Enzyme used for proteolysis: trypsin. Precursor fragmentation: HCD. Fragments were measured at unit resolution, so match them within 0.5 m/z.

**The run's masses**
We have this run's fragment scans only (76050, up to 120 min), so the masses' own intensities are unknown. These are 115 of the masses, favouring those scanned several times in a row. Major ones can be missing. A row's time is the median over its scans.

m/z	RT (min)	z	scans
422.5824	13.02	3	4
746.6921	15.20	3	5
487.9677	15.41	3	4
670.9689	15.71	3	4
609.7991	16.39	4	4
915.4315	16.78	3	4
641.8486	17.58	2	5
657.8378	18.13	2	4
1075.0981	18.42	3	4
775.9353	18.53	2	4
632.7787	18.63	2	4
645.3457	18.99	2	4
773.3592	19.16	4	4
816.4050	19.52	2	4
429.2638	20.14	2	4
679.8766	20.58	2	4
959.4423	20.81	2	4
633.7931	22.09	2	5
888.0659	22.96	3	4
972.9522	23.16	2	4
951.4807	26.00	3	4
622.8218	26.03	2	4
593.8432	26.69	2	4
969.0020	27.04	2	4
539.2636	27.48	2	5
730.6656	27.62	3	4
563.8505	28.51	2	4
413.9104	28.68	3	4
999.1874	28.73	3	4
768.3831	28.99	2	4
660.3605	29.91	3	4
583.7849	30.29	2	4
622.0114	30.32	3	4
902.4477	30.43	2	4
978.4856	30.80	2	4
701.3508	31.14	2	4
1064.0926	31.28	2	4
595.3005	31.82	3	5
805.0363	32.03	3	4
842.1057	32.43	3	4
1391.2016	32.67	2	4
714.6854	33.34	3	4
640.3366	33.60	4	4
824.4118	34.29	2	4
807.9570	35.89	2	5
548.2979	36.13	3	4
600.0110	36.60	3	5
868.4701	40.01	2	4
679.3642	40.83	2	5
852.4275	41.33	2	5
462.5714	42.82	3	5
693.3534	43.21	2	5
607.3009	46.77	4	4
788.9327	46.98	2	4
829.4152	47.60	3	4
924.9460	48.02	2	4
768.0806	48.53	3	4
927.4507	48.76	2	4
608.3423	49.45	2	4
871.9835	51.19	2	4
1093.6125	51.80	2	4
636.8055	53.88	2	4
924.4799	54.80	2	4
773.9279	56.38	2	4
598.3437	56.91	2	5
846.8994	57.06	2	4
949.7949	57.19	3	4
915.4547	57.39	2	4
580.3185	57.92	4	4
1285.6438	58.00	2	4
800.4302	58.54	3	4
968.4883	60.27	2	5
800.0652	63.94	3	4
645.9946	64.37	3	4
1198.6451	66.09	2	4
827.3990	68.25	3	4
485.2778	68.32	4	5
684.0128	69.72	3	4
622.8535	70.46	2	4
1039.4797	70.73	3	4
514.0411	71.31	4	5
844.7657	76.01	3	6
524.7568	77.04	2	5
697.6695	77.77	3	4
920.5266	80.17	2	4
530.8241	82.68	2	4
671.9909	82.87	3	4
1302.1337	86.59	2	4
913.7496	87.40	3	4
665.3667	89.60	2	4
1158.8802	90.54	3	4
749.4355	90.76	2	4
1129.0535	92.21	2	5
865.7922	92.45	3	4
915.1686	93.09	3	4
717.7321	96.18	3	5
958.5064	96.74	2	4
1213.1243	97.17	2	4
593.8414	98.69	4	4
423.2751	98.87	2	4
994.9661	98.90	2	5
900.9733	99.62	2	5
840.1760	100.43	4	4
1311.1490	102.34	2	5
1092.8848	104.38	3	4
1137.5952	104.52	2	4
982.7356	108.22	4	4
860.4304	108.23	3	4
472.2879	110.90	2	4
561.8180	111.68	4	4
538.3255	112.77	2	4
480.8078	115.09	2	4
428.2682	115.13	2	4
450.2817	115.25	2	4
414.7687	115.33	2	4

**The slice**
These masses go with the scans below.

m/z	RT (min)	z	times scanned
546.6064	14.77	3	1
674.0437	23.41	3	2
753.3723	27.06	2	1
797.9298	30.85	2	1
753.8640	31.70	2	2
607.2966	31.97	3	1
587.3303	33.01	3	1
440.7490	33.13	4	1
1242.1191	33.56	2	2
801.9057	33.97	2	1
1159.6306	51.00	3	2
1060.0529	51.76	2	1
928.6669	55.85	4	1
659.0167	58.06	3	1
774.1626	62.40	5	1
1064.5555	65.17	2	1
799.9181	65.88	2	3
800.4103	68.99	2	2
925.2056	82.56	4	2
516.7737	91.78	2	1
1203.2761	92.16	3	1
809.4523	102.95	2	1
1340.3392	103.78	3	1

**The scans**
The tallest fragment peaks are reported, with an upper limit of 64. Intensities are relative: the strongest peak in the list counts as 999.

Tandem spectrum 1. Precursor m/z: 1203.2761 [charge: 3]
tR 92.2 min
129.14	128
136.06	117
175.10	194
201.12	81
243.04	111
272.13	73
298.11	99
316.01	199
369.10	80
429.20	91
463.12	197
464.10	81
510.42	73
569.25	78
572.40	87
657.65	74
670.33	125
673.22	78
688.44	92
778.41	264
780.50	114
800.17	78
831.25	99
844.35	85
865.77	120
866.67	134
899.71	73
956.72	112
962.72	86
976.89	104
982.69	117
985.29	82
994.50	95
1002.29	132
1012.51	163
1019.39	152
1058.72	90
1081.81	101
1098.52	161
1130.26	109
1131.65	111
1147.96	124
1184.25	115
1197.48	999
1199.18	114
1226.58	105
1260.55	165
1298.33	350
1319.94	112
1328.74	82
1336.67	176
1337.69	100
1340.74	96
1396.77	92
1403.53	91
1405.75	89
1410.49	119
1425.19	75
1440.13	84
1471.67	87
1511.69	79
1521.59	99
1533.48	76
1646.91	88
Annotated peaks: {"y1": 175.10, "y8 2+": 510.42, "y12 2+": 778.41, "y14 2+": 899.71, "y15 2+": 956.72, "y21 2+": 1298.33, "y21 3+": 865.77, "y25 2+": 1533.48, "b2": 316.01, "b3": 429.20, "b4 2+": 272.13, "b5": 670.33, "b8": 1012.51, "y9-NH3": 1131.65, "b2-H2O": 298.11, "b8-H2O": 994.50, "imm Y": 136.06}
Proposed peptides:
  WELLQQVDTSTRTHNLEPYFESFINNLRR via the M+1 peak (speculative)

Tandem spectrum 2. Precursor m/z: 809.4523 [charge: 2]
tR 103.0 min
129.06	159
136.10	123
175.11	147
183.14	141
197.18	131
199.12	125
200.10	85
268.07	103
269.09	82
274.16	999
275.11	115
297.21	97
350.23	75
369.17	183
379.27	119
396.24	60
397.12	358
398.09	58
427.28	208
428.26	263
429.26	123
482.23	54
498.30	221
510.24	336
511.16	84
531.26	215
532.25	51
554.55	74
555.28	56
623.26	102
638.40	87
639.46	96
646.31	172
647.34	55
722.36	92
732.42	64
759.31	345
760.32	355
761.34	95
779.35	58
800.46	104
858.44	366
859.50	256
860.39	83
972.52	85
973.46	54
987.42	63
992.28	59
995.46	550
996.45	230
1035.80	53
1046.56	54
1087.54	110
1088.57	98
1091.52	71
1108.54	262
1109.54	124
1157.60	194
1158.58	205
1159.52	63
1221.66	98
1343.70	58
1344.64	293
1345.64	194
Annotated peaks: {"y1": 175.11, "y2": 274.16, "y5": 531.26, "y6": 646.31, "y7": 759.31, "y8": 858.44, "y9": 995.46, "y9 2+": 498.30, "y10": 1108.54, "y10 2+": 555.28, "y11": 1221.66, "b2": 183.14, "b4": 397.12, "b5": 510.24, "b6": 623.26, "b7": 760.32, "b8": 859.50, "b9": 972.52, "b10": 1087.54, "b11": 1158.58, "b13": 1344.64, "b14 2+": 722.36, "y10-NH3": 1091.52, "b4-H2O": 379.27, "a4": 369.17, "a5": 482.23, "a7": 732.42, "parent-H2O 2+": 800.46, "b4 isotope": 398.09, "b5 isotope": 511.16, "y5 isotope": 532.25, "y6 isotope": 647.34, "b7 isotope": 761.34, "b8 isotope": 860.39, "b9 isotope": 973.46, "y9 isotope": 996.45, "y10 isotope": 1109.54, "b11 isotope": 1159.52, "b13 isotope": 1345.64}
Proposed peptides:
  [Gln->pyro-Glu]-QATLLLHVIDAADVR (firm)

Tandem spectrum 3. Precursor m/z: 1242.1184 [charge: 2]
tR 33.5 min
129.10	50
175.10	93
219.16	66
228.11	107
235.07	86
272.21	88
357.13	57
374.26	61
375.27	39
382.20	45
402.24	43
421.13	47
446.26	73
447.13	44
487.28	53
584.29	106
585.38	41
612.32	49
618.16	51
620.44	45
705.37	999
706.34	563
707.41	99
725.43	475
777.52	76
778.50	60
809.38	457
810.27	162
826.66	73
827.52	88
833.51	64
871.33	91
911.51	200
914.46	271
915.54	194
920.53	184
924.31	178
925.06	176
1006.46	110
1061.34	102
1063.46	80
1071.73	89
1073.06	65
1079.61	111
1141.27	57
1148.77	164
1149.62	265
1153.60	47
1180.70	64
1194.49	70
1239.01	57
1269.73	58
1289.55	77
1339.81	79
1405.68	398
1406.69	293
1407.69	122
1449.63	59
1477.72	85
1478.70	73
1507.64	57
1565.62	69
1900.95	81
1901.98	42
Annotated peaks: {"y1": 175.10, "y4": 487.28, "y5": 584.29, "y8": 809.38, "y14": 1477.72, "b4": 421.13, "b10": 1006.46, "y3-H2O": 382.20, "y9 or y18 2+": 924.31, "y5 isotope": 585.38, "y8 isotope": 810.27, "y14 isotope": 1478.70}
Proposed peptides:
  SVPHTNGLLSPQQAEDPGAPSPQR (good)

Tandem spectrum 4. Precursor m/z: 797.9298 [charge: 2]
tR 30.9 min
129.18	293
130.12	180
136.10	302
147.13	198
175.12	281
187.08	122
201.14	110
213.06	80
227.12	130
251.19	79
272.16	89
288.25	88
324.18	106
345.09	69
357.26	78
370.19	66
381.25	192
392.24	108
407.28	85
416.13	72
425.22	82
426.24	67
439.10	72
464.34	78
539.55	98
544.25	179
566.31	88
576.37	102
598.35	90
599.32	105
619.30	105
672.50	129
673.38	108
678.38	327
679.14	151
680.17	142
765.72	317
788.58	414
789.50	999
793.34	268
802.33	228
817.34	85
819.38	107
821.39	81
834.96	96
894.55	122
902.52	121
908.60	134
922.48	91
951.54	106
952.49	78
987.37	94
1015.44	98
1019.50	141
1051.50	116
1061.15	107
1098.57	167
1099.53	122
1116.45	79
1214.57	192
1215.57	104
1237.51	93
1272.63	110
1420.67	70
Annotated peaks: {"y1": 175.12, "y2": 288.25, "y3": 345.09, "y4": 416.13, "y5": 544.25, "y6": 673.38, "y7": 802.33, "y11": 1214.57, "b3": 381.25, "b6": 678.38, "b7": 793.34, "b8": 922.48, "b9": 1051.50, "b13": 1420.67, "parent-H2O 2+": 788.58, "y11 isotope": 1215.57}
Proposed peptides:
  [Gln->pyro-Glu]-QIRPLSDEEKAGLR (firm)

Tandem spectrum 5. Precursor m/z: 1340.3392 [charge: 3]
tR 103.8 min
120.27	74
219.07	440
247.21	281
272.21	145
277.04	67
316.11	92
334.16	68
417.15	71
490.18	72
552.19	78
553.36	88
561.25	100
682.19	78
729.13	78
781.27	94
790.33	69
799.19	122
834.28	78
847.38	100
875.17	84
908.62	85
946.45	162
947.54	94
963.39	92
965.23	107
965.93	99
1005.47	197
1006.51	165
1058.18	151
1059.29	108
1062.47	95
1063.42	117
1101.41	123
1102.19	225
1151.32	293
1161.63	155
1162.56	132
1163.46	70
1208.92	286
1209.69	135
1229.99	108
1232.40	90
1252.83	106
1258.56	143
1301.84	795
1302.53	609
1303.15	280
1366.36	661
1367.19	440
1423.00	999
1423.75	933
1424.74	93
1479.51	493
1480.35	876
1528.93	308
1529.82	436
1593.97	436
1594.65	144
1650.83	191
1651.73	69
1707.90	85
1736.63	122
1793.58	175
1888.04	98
Annotated peaks: {"y2": 272.21, "y4": 490.18, "y5": 561.25, "y9": 946.45, "y17 2+": 908.62, "y18 2+": 965.23, "y20 2+": 1058.18, "y21 2+": 1101.41, "y22 2+": 1151.32, "y23 2+": 1208.92, "y26 2+": 1366.36, "y27 2+": 1423.00, "y28 2+": 1479.51, "y29 2+": 1528.93, "y36 3+": 1258.56, "b2": 247.21, "b3": 334.16, "b8": 834.28, "b9": 963.39, "b10": 1062.47, "b3-H2O": 316.11, "b4-H2O": 417.15, "b18-NH3": 1888.04, "a2": 219.07, "y13 or y25 2+": 1301.84, "y9 isotope": 947.54}
Proposed peptides:
  FVSTN[Deamidated]GNLEVILEGEDVSGEIRTQEVANAASQVAAFPR (fair)
  FVSTNGN[Deamidated]LEVILEGEDVSGEIRTQEVANAASQVAAFPR (speculative)

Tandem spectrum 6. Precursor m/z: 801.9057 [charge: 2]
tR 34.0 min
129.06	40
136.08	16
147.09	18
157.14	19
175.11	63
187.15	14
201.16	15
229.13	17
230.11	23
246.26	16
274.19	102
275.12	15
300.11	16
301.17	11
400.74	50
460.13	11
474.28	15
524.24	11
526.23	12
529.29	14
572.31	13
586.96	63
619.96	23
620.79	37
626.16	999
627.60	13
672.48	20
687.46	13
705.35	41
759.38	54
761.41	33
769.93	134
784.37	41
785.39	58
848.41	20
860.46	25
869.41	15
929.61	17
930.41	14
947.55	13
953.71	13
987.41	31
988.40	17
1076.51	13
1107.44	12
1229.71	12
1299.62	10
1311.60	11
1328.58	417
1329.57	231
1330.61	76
Annotated peaks: none made
Proposed peptides: no confident match

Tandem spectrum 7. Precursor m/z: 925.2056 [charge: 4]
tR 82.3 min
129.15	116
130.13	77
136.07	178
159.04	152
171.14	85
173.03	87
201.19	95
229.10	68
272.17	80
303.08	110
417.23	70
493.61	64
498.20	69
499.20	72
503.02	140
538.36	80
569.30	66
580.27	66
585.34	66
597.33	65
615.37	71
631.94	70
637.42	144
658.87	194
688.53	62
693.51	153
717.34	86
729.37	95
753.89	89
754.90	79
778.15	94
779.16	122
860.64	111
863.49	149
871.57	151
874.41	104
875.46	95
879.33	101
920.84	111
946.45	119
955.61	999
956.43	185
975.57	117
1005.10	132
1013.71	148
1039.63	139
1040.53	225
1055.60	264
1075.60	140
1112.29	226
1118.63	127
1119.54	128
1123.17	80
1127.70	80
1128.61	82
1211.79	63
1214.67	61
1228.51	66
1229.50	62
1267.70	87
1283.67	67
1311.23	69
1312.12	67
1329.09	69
Annotated peaks: {"y3": 303.08, "y12 2+": 658.87, "y15 2+": 871.57, "y17 2+": 955.61, "y17 3+": 637.42, "y18 2+": 1005.10, "y19 2+": 1055.60, "y20 2+": 1112.29, "y29 3+": 1040.53, "b2": 173.03, "b4": 417.23, "b5": 580.27, "b6": 693.51, "b8": 879.33, "b10": 1075.60, "b10 2+": 538.36, "y17-H2O 2+": 946.45, "parent-H2O 4+": 920.84, "imm Y": 136.07}
Proposed peptides:
  TAEDYLGEPVTEAVITVPAYFN[Deamidated]DAQRQATKDAGR (fair)
  TAEDYLGEPVTEAVITVPAYFNDAQRQ[Deamidated]ATKDAGR (speculative)
  TAEDYLGEPVTEAVITVPAYFNDAQ[Deamidated]RQATKDAGR (speculative)

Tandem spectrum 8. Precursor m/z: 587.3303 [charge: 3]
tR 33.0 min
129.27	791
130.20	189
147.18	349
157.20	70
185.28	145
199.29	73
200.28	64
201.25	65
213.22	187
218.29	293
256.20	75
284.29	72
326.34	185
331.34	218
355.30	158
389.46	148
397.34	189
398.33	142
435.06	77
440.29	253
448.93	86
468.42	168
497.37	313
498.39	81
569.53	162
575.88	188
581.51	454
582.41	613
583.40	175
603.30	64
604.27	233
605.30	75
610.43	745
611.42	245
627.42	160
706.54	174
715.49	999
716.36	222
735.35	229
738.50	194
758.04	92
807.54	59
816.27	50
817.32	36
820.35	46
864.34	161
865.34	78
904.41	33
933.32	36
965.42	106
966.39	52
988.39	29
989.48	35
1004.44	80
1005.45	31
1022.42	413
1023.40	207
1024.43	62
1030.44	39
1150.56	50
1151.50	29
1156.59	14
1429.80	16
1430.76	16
Annotated peaks: {"y1": 147.18, "y2": 218.29, "y3": 331.34, "y6": 604.27, "y7": 735.35, "y8": 864.34, "y9": 965.42, "y10": 1022.42, "y11": 1150.56, "y11 2+": 575.88, "b4": 440.29, "b5": 497.37, "b6": 610.43, "b7": 738.50, "b9 2+": 448.93, "b11": 1156.59, "b14": 1429.80, "b14 2+": 715.49, "b16 2+": 807.54, "y2-NH3": 201.25, "y10-H2O": 1004.44, "b8-H2O 2+": 389.46, "b14-H2O 2+": 706.54, "a1": 129.27, "a6": 582.41, "parent-H2O 3+": 581.51, "b5 isotope": 498.39, "y6 isotope": 605.30, "b6 isotope": 611.42, "y8 isotope": 865.34, "y9 isotope": 966.39, "y10-H2O isotope": 1005.45, "y10 isotope": 1023.40, "y11 isotope": 1151.50, "b14 isotope": 1430.76}
Proposed peptides:
  RGLLGIKGTEMSADIAK (firm)

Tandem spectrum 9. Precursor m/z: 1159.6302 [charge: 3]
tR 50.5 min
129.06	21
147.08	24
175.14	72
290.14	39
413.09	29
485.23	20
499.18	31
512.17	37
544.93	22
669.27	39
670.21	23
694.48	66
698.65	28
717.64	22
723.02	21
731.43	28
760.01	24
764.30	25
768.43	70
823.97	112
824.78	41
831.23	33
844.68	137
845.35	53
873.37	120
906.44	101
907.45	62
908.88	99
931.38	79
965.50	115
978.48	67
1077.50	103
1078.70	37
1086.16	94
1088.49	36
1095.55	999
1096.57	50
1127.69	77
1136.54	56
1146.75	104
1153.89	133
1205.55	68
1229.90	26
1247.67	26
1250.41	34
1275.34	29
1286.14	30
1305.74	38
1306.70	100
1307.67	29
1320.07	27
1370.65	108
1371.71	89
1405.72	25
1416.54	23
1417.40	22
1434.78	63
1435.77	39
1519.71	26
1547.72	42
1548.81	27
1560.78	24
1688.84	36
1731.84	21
Annotated peaks: {"y1": 175.14, "y6": 694.48, "y8": 906.44, "y10": 1077.50, "y11": 1205.55, "y12": 1306.70, "y13": 1434.78, "y14": 1547.72, "y16": 1731.84, "y24 2+": 1250.41, "y28 2+": 1519.71, "b9": 978.48, "b14 2+": 731.43, "b15 2+": 760.01, "b16 2+": 823.97, "b17 2+": 873.37, "b18 2+": 908.88, "b19 2+": 965.50, "b21 2+": 1086.16, "b22 2+": 1136.54, "b25 2+": 1286.14, "b22-H2O 2+": 1127.69, "b32-H2O 3+": 1095.55, "parent-H2O 3+": 1153.89, "y8 isotope": 907.45, "y10 isotope": 1078.70, "y12 isotope": 1307.67, "y13 isotope": 1435.77, "y14 isotope": 1548.81}
Proposed peptides:
  AAAQPHRFVGINQAGQVALLQTQGNPDGHVILR (good)

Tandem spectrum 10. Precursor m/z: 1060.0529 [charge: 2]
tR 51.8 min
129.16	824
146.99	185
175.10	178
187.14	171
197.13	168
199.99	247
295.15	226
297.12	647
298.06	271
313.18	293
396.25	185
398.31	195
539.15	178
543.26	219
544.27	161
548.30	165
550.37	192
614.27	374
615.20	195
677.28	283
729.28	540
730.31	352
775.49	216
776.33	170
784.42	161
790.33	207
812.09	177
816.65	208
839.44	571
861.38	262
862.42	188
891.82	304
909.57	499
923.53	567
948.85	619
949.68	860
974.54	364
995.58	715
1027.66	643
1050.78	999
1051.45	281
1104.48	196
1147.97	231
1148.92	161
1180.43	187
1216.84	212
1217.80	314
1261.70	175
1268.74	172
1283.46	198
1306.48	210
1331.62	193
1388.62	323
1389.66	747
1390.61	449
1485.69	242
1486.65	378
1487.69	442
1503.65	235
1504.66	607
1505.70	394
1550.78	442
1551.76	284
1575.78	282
Annotated peaks: {"y1": 146.99, "y4": 548.30, "y5": 677.28, "y6": 790.33, "y7": 861.38, "y8": 974.54, "y11": 1331.62, "y12": 1388.62, "y13": 1503.65, "b2": 199.99, "b3": 313.18, "b5": 543.26, "b6": 614.27, "b7": 729.28, "y13-H2O": 1485.69, "y13-NH3": 1486.65, "b3-H2O": 295.15, "b4-H2O": 396.25, "parent-NH3 2+": 1050.78, "b6 isotope": 615.20, "y7 isotope": 862.42}
Proposed peptides:
  KALTEAN[Deamidated]GDIELAIENMRK via the M+2 peak (good)

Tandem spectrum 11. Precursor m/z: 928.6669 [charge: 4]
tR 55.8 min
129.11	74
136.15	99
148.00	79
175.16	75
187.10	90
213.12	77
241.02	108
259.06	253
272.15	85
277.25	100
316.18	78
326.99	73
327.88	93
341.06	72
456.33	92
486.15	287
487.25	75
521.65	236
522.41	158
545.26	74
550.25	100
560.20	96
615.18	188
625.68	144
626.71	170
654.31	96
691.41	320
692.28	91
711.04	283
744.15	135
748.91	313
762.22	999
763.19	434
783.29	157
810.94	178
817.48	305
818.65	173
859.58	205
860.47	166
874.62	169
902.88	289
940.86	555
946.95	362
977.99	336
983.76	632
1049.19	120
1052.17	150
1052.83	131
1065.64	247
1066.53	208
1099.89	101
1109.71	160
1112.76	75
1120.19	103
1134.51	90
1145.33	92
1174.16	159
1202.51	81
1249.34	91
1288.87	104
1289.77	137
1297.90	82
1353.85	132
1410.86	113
Annotated peaks: {"y1": 148.00, "y2": 277.25, "y5": 550.25, "y7": 762.22, "y10": 1134.51, "b5": 654.31, "b5 2+": 327.88, "b8 2+": 456.33, "b15 2+": 874.62, "b18 2+": 1052.17, "b19 2+": 1109.71, "b20 2+": 1174.16, "b20 3+": 783.29, "b23 2+": 1353.85, "b23 3+": 902.88, "b25 3+": 983.76, "y2-H2O": 259.06, "a1": 129.11, "y7 isotope": 763.19}
Proposed peptides:
  RLIRDGEAM[Oxidation]PVENHLQLNDETEEN[Deamidated]QPDSGEEE via the M+1 peak (tentative)
  RLIRDGEAM[Oxidation]PVENHLQLNDETEENQPDSGEEE via the M+2 peak (speculative)
  RLIRDGEAM[Oxidation]PVENHLQLNDETEENQ[Deamidated]PDSGEEE via the M+1 peak (speculative)
  RLIRDGEAM[Oxidation]PVENHLQLN[Deamidated]DETEENQPDSGEEE via the M+1 peak (speculative)

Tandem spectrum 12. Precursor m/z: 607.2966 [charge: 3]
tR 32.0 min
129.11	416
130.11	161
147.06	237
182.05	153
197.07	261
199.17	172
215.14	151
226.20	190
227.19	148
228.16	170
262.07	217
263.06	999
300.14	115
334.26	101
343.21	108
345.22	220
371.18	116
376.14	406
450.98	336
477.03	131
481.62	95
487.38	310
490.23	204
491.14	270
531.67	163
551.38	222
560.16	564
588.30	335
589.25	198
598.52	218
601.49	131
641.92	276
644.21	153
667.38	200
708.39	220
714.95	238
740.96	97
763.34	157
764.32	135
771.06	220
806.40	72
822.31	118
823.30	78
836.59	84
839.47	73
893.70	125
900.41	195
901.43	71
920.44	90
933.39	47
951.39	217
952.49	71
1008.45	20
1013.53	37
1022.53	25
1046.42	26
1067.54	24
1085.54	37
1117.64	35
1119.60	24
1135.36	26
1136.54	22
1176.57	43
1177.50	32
Annotated peaks: {"y1": 147.06, "y4": 560.16, "y6": 822.31, "y7": 951.39, "y9": 1176.57, "y12 2+": 771.06, "y13 2+": 839.47, "b6": 644.21, "b7 2+": 371.18, "y1-H2O": 129.11, "y7-H2O": 933.39, "b3-H2O": 262.07, "b12-H2O 2+": 714.95, "parent-H2O 3+": 601.49, "y6 isotope": 823.30, "y7 isotope": 952.49, "y9 isotope": 1177.50}
Proposed peptides:
  AAHSYNPKEFDWNLK (firm)

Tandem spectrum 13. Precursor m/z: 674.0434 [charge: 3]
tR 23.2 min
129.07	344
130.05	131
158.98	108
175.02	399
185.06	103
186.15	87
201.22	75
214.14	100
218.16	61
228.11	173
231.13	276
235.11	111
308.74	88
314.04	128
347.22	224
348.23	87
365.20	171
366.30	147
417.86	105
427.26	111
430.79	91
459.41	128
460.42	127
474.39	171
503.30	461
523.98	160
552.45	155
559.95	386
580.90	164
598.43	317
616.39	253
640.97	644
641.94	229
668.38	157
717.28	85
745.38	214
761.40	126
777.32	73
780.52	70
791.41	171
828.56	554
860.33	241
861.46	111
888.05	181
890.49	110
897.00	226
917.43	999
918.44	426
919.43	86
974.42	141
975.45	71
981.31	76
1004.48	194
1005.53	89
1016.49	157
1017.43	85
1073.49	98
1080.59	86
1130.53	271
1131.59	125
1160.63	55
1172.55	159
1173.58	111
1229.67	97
Annotated peaks: none made
Proposed peptides: no reliable match

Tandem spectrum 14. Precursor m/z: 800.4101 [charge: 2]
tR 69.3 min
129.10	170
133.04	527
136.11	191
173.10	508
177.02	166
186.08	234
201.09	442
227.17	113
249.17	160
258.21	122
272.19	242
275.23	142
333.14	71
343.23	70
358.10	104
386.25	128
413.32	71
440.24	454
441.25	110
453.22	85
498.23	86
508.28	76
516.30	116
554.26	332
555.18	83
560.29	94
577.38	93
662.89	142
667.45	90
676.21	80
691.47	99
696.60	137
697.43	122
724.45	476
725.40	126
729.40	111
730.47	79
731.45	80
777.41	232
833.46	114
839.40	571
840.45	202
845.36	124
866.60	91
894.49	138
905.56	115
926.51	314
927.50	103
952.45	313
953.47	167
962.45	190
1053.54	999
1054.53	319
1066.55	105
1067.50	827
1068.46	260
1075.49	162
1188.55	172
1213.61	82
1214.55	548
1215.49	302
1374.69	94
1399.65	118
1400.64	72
Annotated peaks: {"y2": 272.19, "y3": 343.23, "y4": 440.24, "y5": 554.26, "y6": 667.45, "y7": 724.45, "y8": 839.40, "y9": 952.45, "y10": 1067.50, "y11": 1214.55, "y13": 1399.65, "b2": 201.09, "b3": 258.21, "b4": 386.25, "y13-H2O 2+": 691.47, "b5-NH3": 516.30, "a2": 173.10, "a4": 358.10, "y4 isotope": 441.25, "y5 isotope": 555.18, "y7 isotope": 725.40, "y8 isotope": 840.45, "y9 isotope": 953.47, "y10 isotope": 1068.46, "y11 isotope": 1215.49, "y13 isotope": 1400.64}
Proposed peptides:
  SLGQFN[Deamidated]LDGINPAPR (good)

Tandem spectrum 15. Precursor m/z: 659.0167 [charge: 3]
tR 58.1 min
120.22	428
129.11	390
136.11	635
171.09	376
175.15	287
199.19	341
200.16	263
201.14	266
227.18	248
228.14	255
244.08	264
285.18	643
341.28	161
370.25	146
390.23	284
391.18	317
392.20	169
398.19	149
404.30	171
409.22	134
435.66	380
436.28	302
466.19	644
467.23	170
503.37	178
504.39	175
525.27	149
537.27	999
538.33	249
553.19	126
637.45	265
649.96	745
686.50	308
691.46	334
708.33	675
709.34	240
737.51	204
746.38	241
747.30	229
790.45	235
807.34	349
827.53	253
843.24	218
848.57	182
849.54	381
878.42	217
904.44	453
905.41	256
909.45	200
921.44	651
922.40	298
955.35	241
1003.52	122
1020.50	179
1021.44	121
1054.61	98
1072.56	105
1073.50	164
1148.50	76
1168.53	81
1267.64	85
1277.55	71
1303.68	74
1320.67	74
Annotated peaks: {"y1": 175.15, "y3": 409.22, "y4": 466.19, "y5": 537.27, "y6": 708.33, "y7": 807.34, "y7 2+": 404.30, "y8": 921.44, "y9": 1020.50, "y10": 1148.50, "y12": 1320.67, "b2": 171.09, "b3": 285.18, "b4": 398.19, "b9": 827.53, "b10": 955.35, "b11": 1054.61, "b12": 1168.53, "b13": 1267.64, "y3-H2O": 391.18, "y7-NH3": 790.45, "y8-NH3": 904.44, "y9-NH3": 1003.52, "y12-NH3": 1303.68, "b6-NH3": 525.27, "b15-H2O 2+": 746.38, "a4": 370.25, "y2-H2O or b5 2+": 228.14, "imm Y": 136.11, "y4 isotope": 467.23, "y5 isotope": 538.33, "y6 isotope": 709.34, "y8-NH3 isotope": 905.41, "y8 isotope": 922.40, "y9 isotope": 1021.44}
Proposed peptides:
  VANLGSLGDQVNVK[Carbamyl]AGYAR (good)

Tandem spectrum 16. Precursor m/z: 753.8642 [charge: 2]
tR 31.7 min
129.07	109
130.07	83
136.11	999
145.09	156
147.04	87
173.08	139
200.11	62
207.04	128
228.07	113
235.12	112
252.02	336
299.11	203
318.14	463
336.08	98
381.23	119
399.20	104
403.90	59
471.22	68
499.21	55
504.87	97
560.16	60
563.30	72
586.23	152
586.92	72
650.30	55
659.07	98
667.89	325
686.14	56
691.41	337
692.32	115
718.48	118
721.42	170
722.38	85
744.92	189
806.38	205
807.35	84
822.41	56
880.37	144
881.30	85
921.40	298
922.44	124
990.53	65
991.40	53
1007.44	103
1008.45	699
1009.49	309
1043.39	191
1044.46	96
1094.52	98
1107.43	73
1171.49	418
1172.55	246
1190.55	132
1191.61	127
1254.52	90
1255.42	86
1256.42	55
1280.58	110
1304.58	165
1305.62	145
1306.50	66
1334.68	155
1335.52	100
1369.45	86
Annotated peaks: {"y1": 147.04, "y6": 691.41, "y7": 806.38, "y7 2+": 403.90, "y8": 921.40, "y9": 1008.45, "y9 2+": 504.87, "y10": 1171.49, "y11": 1334.68, "y11 2+": 667.89, "y12 2+": 718.48, "b2": 173.08, "b3": 336.08, "b4": 499.21, "b5": 586.23, "b9 2+": 560.16, "b10": 1190.55, "y1-H2O": 129.07, "y3-H2O": 299.11, "y9-H2O": 990.53, "b3-H2O": 318.14, "a2": 145.09, "a4": 471.22, "parent-H2O 2+": 744.92, "imm Y": 136.11, "y6 isotope": 692.32, "y7 isotope": 807.35, "y8 isotope": 922.44, "y9 isotope": 1009.49, "y10 isotope": 1172.55, "y11 isotope": 1335.52}
Proposed peptides:
  ATYYSN[Deamidated]DFRAGLK (good)

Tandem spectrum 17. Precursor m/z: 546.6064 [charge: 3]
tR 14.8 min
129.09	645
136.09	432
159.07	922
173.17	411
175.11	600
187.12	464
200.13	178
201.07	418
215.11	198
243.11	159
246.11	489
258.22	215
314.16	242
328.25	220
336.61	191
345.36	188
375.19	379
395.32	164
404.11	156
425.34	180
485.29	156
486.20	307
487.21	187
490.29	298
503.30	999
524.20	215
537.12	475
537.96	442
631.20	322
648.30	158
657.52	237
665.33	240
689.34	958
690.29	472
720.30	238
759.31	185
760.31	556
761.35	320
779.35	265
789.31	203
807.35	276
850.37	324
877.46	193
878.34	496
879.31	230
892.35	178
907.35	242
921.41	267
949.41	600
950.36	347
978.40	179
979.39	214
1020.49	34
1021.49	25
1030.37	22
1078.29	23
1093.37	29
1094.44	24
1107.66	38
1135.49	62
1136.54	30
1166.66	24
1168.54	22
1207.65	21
Annotated peaks: {"y1": 175.11, "y2": 246.11, "y3": 375.19, "y4": 503.30, "y5": 689.34, "y5 2+": 345.36, "y6": 760.31, "y9 2+": 524.20, "b4": 490.29, "b6": 720.30, "b7": 807.35, "b7 2+": 404.11, "b8": 878.34, "b9": 949.41, "b10": 1135.49, "y4-H2O": 485.29, "y4-NH3": 486.20, "y9-NH3": 1030.37, "b7-H2O 2+": 395.32, "imm Y": 136.09, "imm W": 159.07, "y5 isotope": 690.29, "y6 isotope": 761.35, "b8 isotope": 879.31, "b9 isotope": 950.36, "b10 isotope": 1136.54}
Proposed peptides:
  VYRATESAAWQEAR (firm)

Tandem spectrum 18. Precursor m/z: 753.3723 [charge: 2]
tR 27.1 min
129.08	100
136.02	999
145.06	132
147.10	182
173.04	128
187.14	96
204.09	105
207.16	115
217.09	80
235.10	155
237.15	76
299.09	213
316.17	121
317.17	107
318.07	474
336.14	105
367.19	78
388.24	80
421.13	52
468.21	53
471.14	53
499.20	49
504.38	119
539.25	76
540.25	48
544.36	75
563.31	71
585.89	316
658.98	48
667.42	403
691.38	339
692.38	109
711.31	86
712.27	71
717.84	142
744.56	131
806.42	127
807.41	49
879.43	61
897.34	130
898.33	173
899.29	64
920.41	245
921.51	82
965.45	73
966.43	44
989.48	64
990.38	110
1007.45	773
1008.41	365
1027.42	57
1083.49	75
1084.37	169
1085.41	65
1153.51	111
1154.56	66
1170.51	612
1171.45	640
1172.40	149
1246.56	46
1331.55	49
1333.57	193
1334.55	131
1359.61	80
Relative to scan 16, this peptide measures about 0.98 Da lighter. Recurring here: scan 16's b2, b3, b4, y1, y6, y7, y9 2+ and y11 2+.
Annotated peaks: {"y1": 147.10, "y3": 317.17, "y4": 388.24, "y5": 544.36, "y6": 691.38, "y7": 806.42, "y8": 920.41, "y9": 1007.45, "y9 2+": 504.38, "y10": 1170.51, "y10 2+": 585.89, "y11": 1333.57, "y11 2+": 667.42, "y12 2+": 717.84, "b2": 173.04, "b3": 336.14, "b4": 499.20, "b11": 1246.56, "b12": 1359.61, "y1-H2O": 129.08, "y3-H2O": 299.09, "y9-H2O": 989.48, "y9-NH3": 990.38, "y10-NH3": 1153.51, "b3-H2O": 318.07, "b10-H2O": 1171.45, "a2": 145.06, "a4": 471.14, "a12": 1331.55, "parent-H2O 2+": 744.56, "imm Y": 136.02, "y6 isotope": 692.38, "y7 isotope": 807.41, "y8 isotope": 921.51, "y9 isotope": 1008.41, "y10-NH3 isotope": 1154.56, "y11 isotope": 1334.55}
Proposed peptides:
  ATYYSNDFRAGLK (firm)

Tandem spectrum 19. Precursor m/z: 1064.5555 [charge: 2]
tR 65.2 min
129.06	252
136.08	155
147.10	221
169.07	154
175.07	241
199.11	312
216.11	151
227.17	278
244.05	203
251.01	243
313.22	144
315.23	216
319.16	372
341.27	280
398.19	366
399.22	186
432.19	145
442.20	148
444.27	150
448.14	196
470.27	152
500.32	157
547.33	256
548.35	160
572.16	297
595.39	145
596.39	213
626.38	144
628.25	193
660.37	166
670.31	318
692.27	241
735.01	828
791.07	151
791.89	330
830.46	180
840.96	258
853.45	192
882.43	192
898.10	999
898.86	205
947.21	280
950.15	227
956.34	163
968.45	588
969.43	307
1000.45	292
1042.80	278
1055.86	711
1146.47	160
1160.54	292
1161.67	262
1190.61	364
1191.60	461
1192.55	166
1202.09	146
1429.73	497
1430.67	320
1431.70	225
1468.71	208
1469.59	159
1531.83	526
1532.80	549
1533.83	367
Annotated peaks: {"y1": 147.10, "y3": 319.16, "y4": 448.14, "y5": 547.33, "y6": 660.37, "y11": 1160.54, "y16 2+": 898.10, "b7": 853.45, "b8": 968.45, "b12 2+": 670.31, "b13": 1468.71, "b13 2+": 735.01, "b15 2+": 840.96, "y1-H2O": 129.06, "parent-H2O 2+": 1055.86, "b8 isotope": 969.43, "y11 isotope": 1161.67, "b13 isotope": 1469.59}
Proposed peptides:
  AFDHRLIDQATAEIVETAK (firm)

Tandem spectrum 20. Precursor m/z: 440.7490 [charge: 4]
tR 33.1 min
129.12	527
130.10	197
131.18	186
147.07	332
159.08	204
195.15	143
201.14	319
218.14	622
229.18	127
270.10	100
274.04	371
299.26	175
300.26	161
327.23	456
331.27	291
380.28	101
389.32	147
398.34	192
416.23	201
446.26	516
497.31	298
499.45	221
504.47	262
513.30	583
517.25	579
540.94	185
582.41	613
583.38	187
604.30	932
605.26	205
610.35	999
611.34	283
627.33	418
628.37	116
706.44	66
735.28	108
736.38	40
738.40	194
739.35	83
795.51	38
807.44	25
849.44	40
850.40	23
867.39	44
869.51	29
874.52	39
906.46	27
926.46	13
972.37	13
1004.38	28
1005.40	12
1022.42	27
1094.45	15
Same neutral mass as scan 8, in a different charge state and at about the same time. Shared peaks include scan 8's b7, b16 2+, y1, y2, y3, y6, y7 and y10.
Annotated peaks: {"y1": 147.07, "y2": 218.14, "y3": 331.27, "y4": 446.26, "y5": 517.25, "y6": 604.30, "y7": 735.28, "y10": 1022.42, "b3": 327.23, "b5": 497.31, "b6": 610.35, "b7": 738.40, "b8": 795.51, "b8 2+": 398.34, "b10 2+": 513.30, "b16 2+": 807.44, "y2-NH3": 201.14, "y10-H2O": 1004.38, "b8-H2O 2+": 389.32, "b10-H2O 2+": 504.47, "b14-H2O 2+": 706.44, "a3": 299.26, "a6": 582.41, "a1 or y1-H2O": 129.12, "y6 isotope": 605.26, "b6 isotope": 611.34, "y7 isotope": 736.38, "b7 isotope": 739.35, "y10-H2O isotope": 1005.40}
Proposed peptides:
  RGLLGIKGTEMSADIAK (firm)

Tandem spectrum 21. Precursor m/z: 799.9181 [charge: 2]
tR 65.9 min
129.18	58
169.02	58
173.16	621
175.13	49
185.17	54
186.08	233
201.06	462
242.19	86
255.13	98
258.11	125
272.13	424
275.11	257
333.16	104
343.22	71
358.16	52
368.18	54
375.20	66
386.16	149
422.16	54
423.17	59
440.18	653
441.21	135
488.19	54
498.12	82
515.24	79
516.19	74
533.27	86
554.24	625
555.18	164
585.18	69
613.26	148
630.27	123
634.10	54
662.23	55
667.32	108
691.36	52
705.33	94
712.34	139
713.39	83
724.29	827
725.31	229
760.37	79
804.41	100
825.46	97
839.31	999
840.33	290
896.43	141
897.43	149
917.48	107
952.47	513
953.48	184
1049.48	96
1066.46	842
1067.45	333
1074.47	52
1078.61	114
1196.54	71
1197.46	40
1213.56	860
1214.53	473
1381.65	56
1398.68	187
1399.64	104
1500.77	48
Compared with scan 14, this peptide measures about 0.98 Da lighter. Shared peaks include scan 14's y2, y3, y4, y5, y6, y7, y8 and y9.
Annotated peaks: {"y1": 175.13, "y2": 272.13, "y3": 343.22, "y4": 440.18, "y5": 554.24, "y6": 667.32, "y7": 724.29, "y8": 839.31, "y9": 952.47, "y10": 1066.46, "y11": 1213.56, "y13": 1398.68, "b2": 201.06, "b3": 258.11, "b4": 386.16, "b5": 533.27, "b7": 760.37, "y2-NH3": 255.13, "y4-H2O": 422.16, "y4-NH3": 423.17, "y10-NH3": 1049.48, "y11-NH3": 1196.54, "y13-NH3": 1381.65, "b4-H2O": 368.18, "b5-H2O": 515.24, "b6-NH3": 630.27, "a2": 173.16, "a4": 358.16, "y4 isotope": 441.21, "y5 isotope": 555.18, "y7 isotope": 725.31, "y8 isotope": 840.33, "y9 isotope": 953.48, "y10 isotope": 1067.45, "y11-NH3 isotope": 1197.46, "y11 isotope": 1214.53, "y13 isotope": 1399.64}
Proposed peptides:
  SLGQFNLDGINPAPR (firm)

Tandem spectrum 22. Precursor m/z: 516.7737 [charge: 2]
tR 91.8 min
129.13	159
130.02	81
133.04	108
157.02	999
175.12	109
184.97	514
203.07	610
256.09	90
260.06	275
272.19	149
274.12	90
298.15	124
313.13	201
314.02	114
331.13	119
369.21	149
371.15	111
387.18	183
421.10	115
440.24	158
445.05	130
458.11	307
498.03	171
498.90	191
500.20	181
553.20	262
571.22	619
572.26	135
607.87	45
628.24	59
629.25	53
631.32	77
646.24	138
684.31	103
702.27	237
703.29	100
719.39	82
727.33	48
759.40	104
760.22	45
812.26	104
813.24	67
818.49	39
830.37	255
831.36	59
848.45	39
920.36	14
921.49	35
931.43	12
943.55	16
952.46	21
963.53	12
Annotated peaks: {"y2": 203.07, "y3": 331.13, "y8": 848.45, "b2": 184.97, "b3": 256.09, "b4": 371.15, "b5": 458.11, "b6": 571.22, "b7": 702.27, "b8": 830.37, "y3-H2O": 313.13, "y4-NH3": 445.05, "b5-H2O": 440.24, "b6-H2O": 553.20, "b7-H2O": 684.31, "b8-H2O": 812.26, "a2": 157.02, "b6 isotope": 572.26, "b7 isotope": 703.29}
Proposed peptides:
  ALADSLMQLA (firm)

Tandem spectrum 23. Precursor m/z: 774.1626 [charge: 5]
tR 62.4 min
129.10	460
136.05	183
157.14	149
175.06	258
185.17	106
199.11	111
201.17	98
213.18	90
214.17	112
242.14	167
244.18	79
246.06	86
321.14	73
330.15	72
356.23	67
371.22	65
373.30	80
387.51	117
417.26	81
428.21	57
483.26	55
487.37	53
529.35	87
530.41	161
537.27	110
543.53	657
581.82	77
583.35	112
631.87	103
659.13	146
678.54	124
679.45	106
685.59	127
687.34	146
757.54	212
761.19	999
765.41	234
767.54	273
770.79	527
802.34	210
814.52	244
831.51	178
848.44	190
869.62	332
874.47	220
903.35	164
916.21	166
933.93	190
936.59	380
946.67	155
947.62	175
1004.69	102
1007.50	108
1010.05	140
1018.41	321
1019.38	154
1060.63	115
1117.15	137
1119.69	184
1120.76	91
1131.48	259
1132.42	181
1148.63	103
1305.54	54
Annotated peaks: none made
Proposed peptides: no reliable match

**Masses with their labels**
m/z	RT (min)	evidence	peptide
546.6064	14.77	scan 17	VYRATESAAWQEAR
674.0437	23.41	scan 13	unlabelled
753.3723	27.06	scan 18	ATYYSNDFRAGLK
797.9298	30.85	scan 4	[Gln->pyro-Glu]-QIRPLSDEEKAGLR
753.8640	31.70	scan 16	ATYYSN[Deamidated]DFRAGLK
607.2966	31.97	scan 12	AAHSYNPKEFDWNLK
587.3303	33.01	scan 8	RGLLGIKGTEMSADIAK
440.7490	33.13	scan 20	RGLLGIKGTEMSADIAK
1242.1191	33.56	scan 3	SVPHTNGLLSPQQAEDPGAPSPQR
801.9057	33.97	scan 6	unlabelled
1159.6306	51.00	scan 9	AAAQPHRFVGINQAGQVALLQTQGNPDGHVILR
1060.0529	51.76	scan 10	KALTEAN[Deamidated]GDIELAIENMRK via the M+2 peak
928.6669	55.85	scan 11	RLIRDGEAM[Oxidation]PVENHLQLNDETEEN[Deamidated]QPDSGEEE via the M+1 peak (uncertain)
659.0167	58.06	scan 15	VANLGSLGDQVNVK[Carbamyl]AGYAR
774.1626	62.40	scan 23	unlabelled
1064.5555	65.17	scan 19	AFDHRLIDQATAEIVETAK
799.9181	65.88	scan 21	SLGQFNLDGINPAPR
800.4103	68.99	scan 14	SLGQFN[Deamidated]LDGINPAPR
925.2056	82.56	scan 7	TAEDYLGEPVTEAVITVPAYFN[Deamidated]DAQRQATKDAGR (site uncertain)
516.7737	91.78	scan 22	ALADSLMQLA
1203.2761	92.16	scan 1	WELLQQVDTSTRTHNLEPYFESFINNLRR via the M+1 peak (only a guess)
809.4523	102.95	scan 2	[Gln->pyro-Glu]-QATLLLHVIDAADVR
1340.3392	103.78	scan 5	FVSTN[Deamidated]GNLEVILEGEDVSGEIRTQEVANAASQVAAFPR (site uncertain)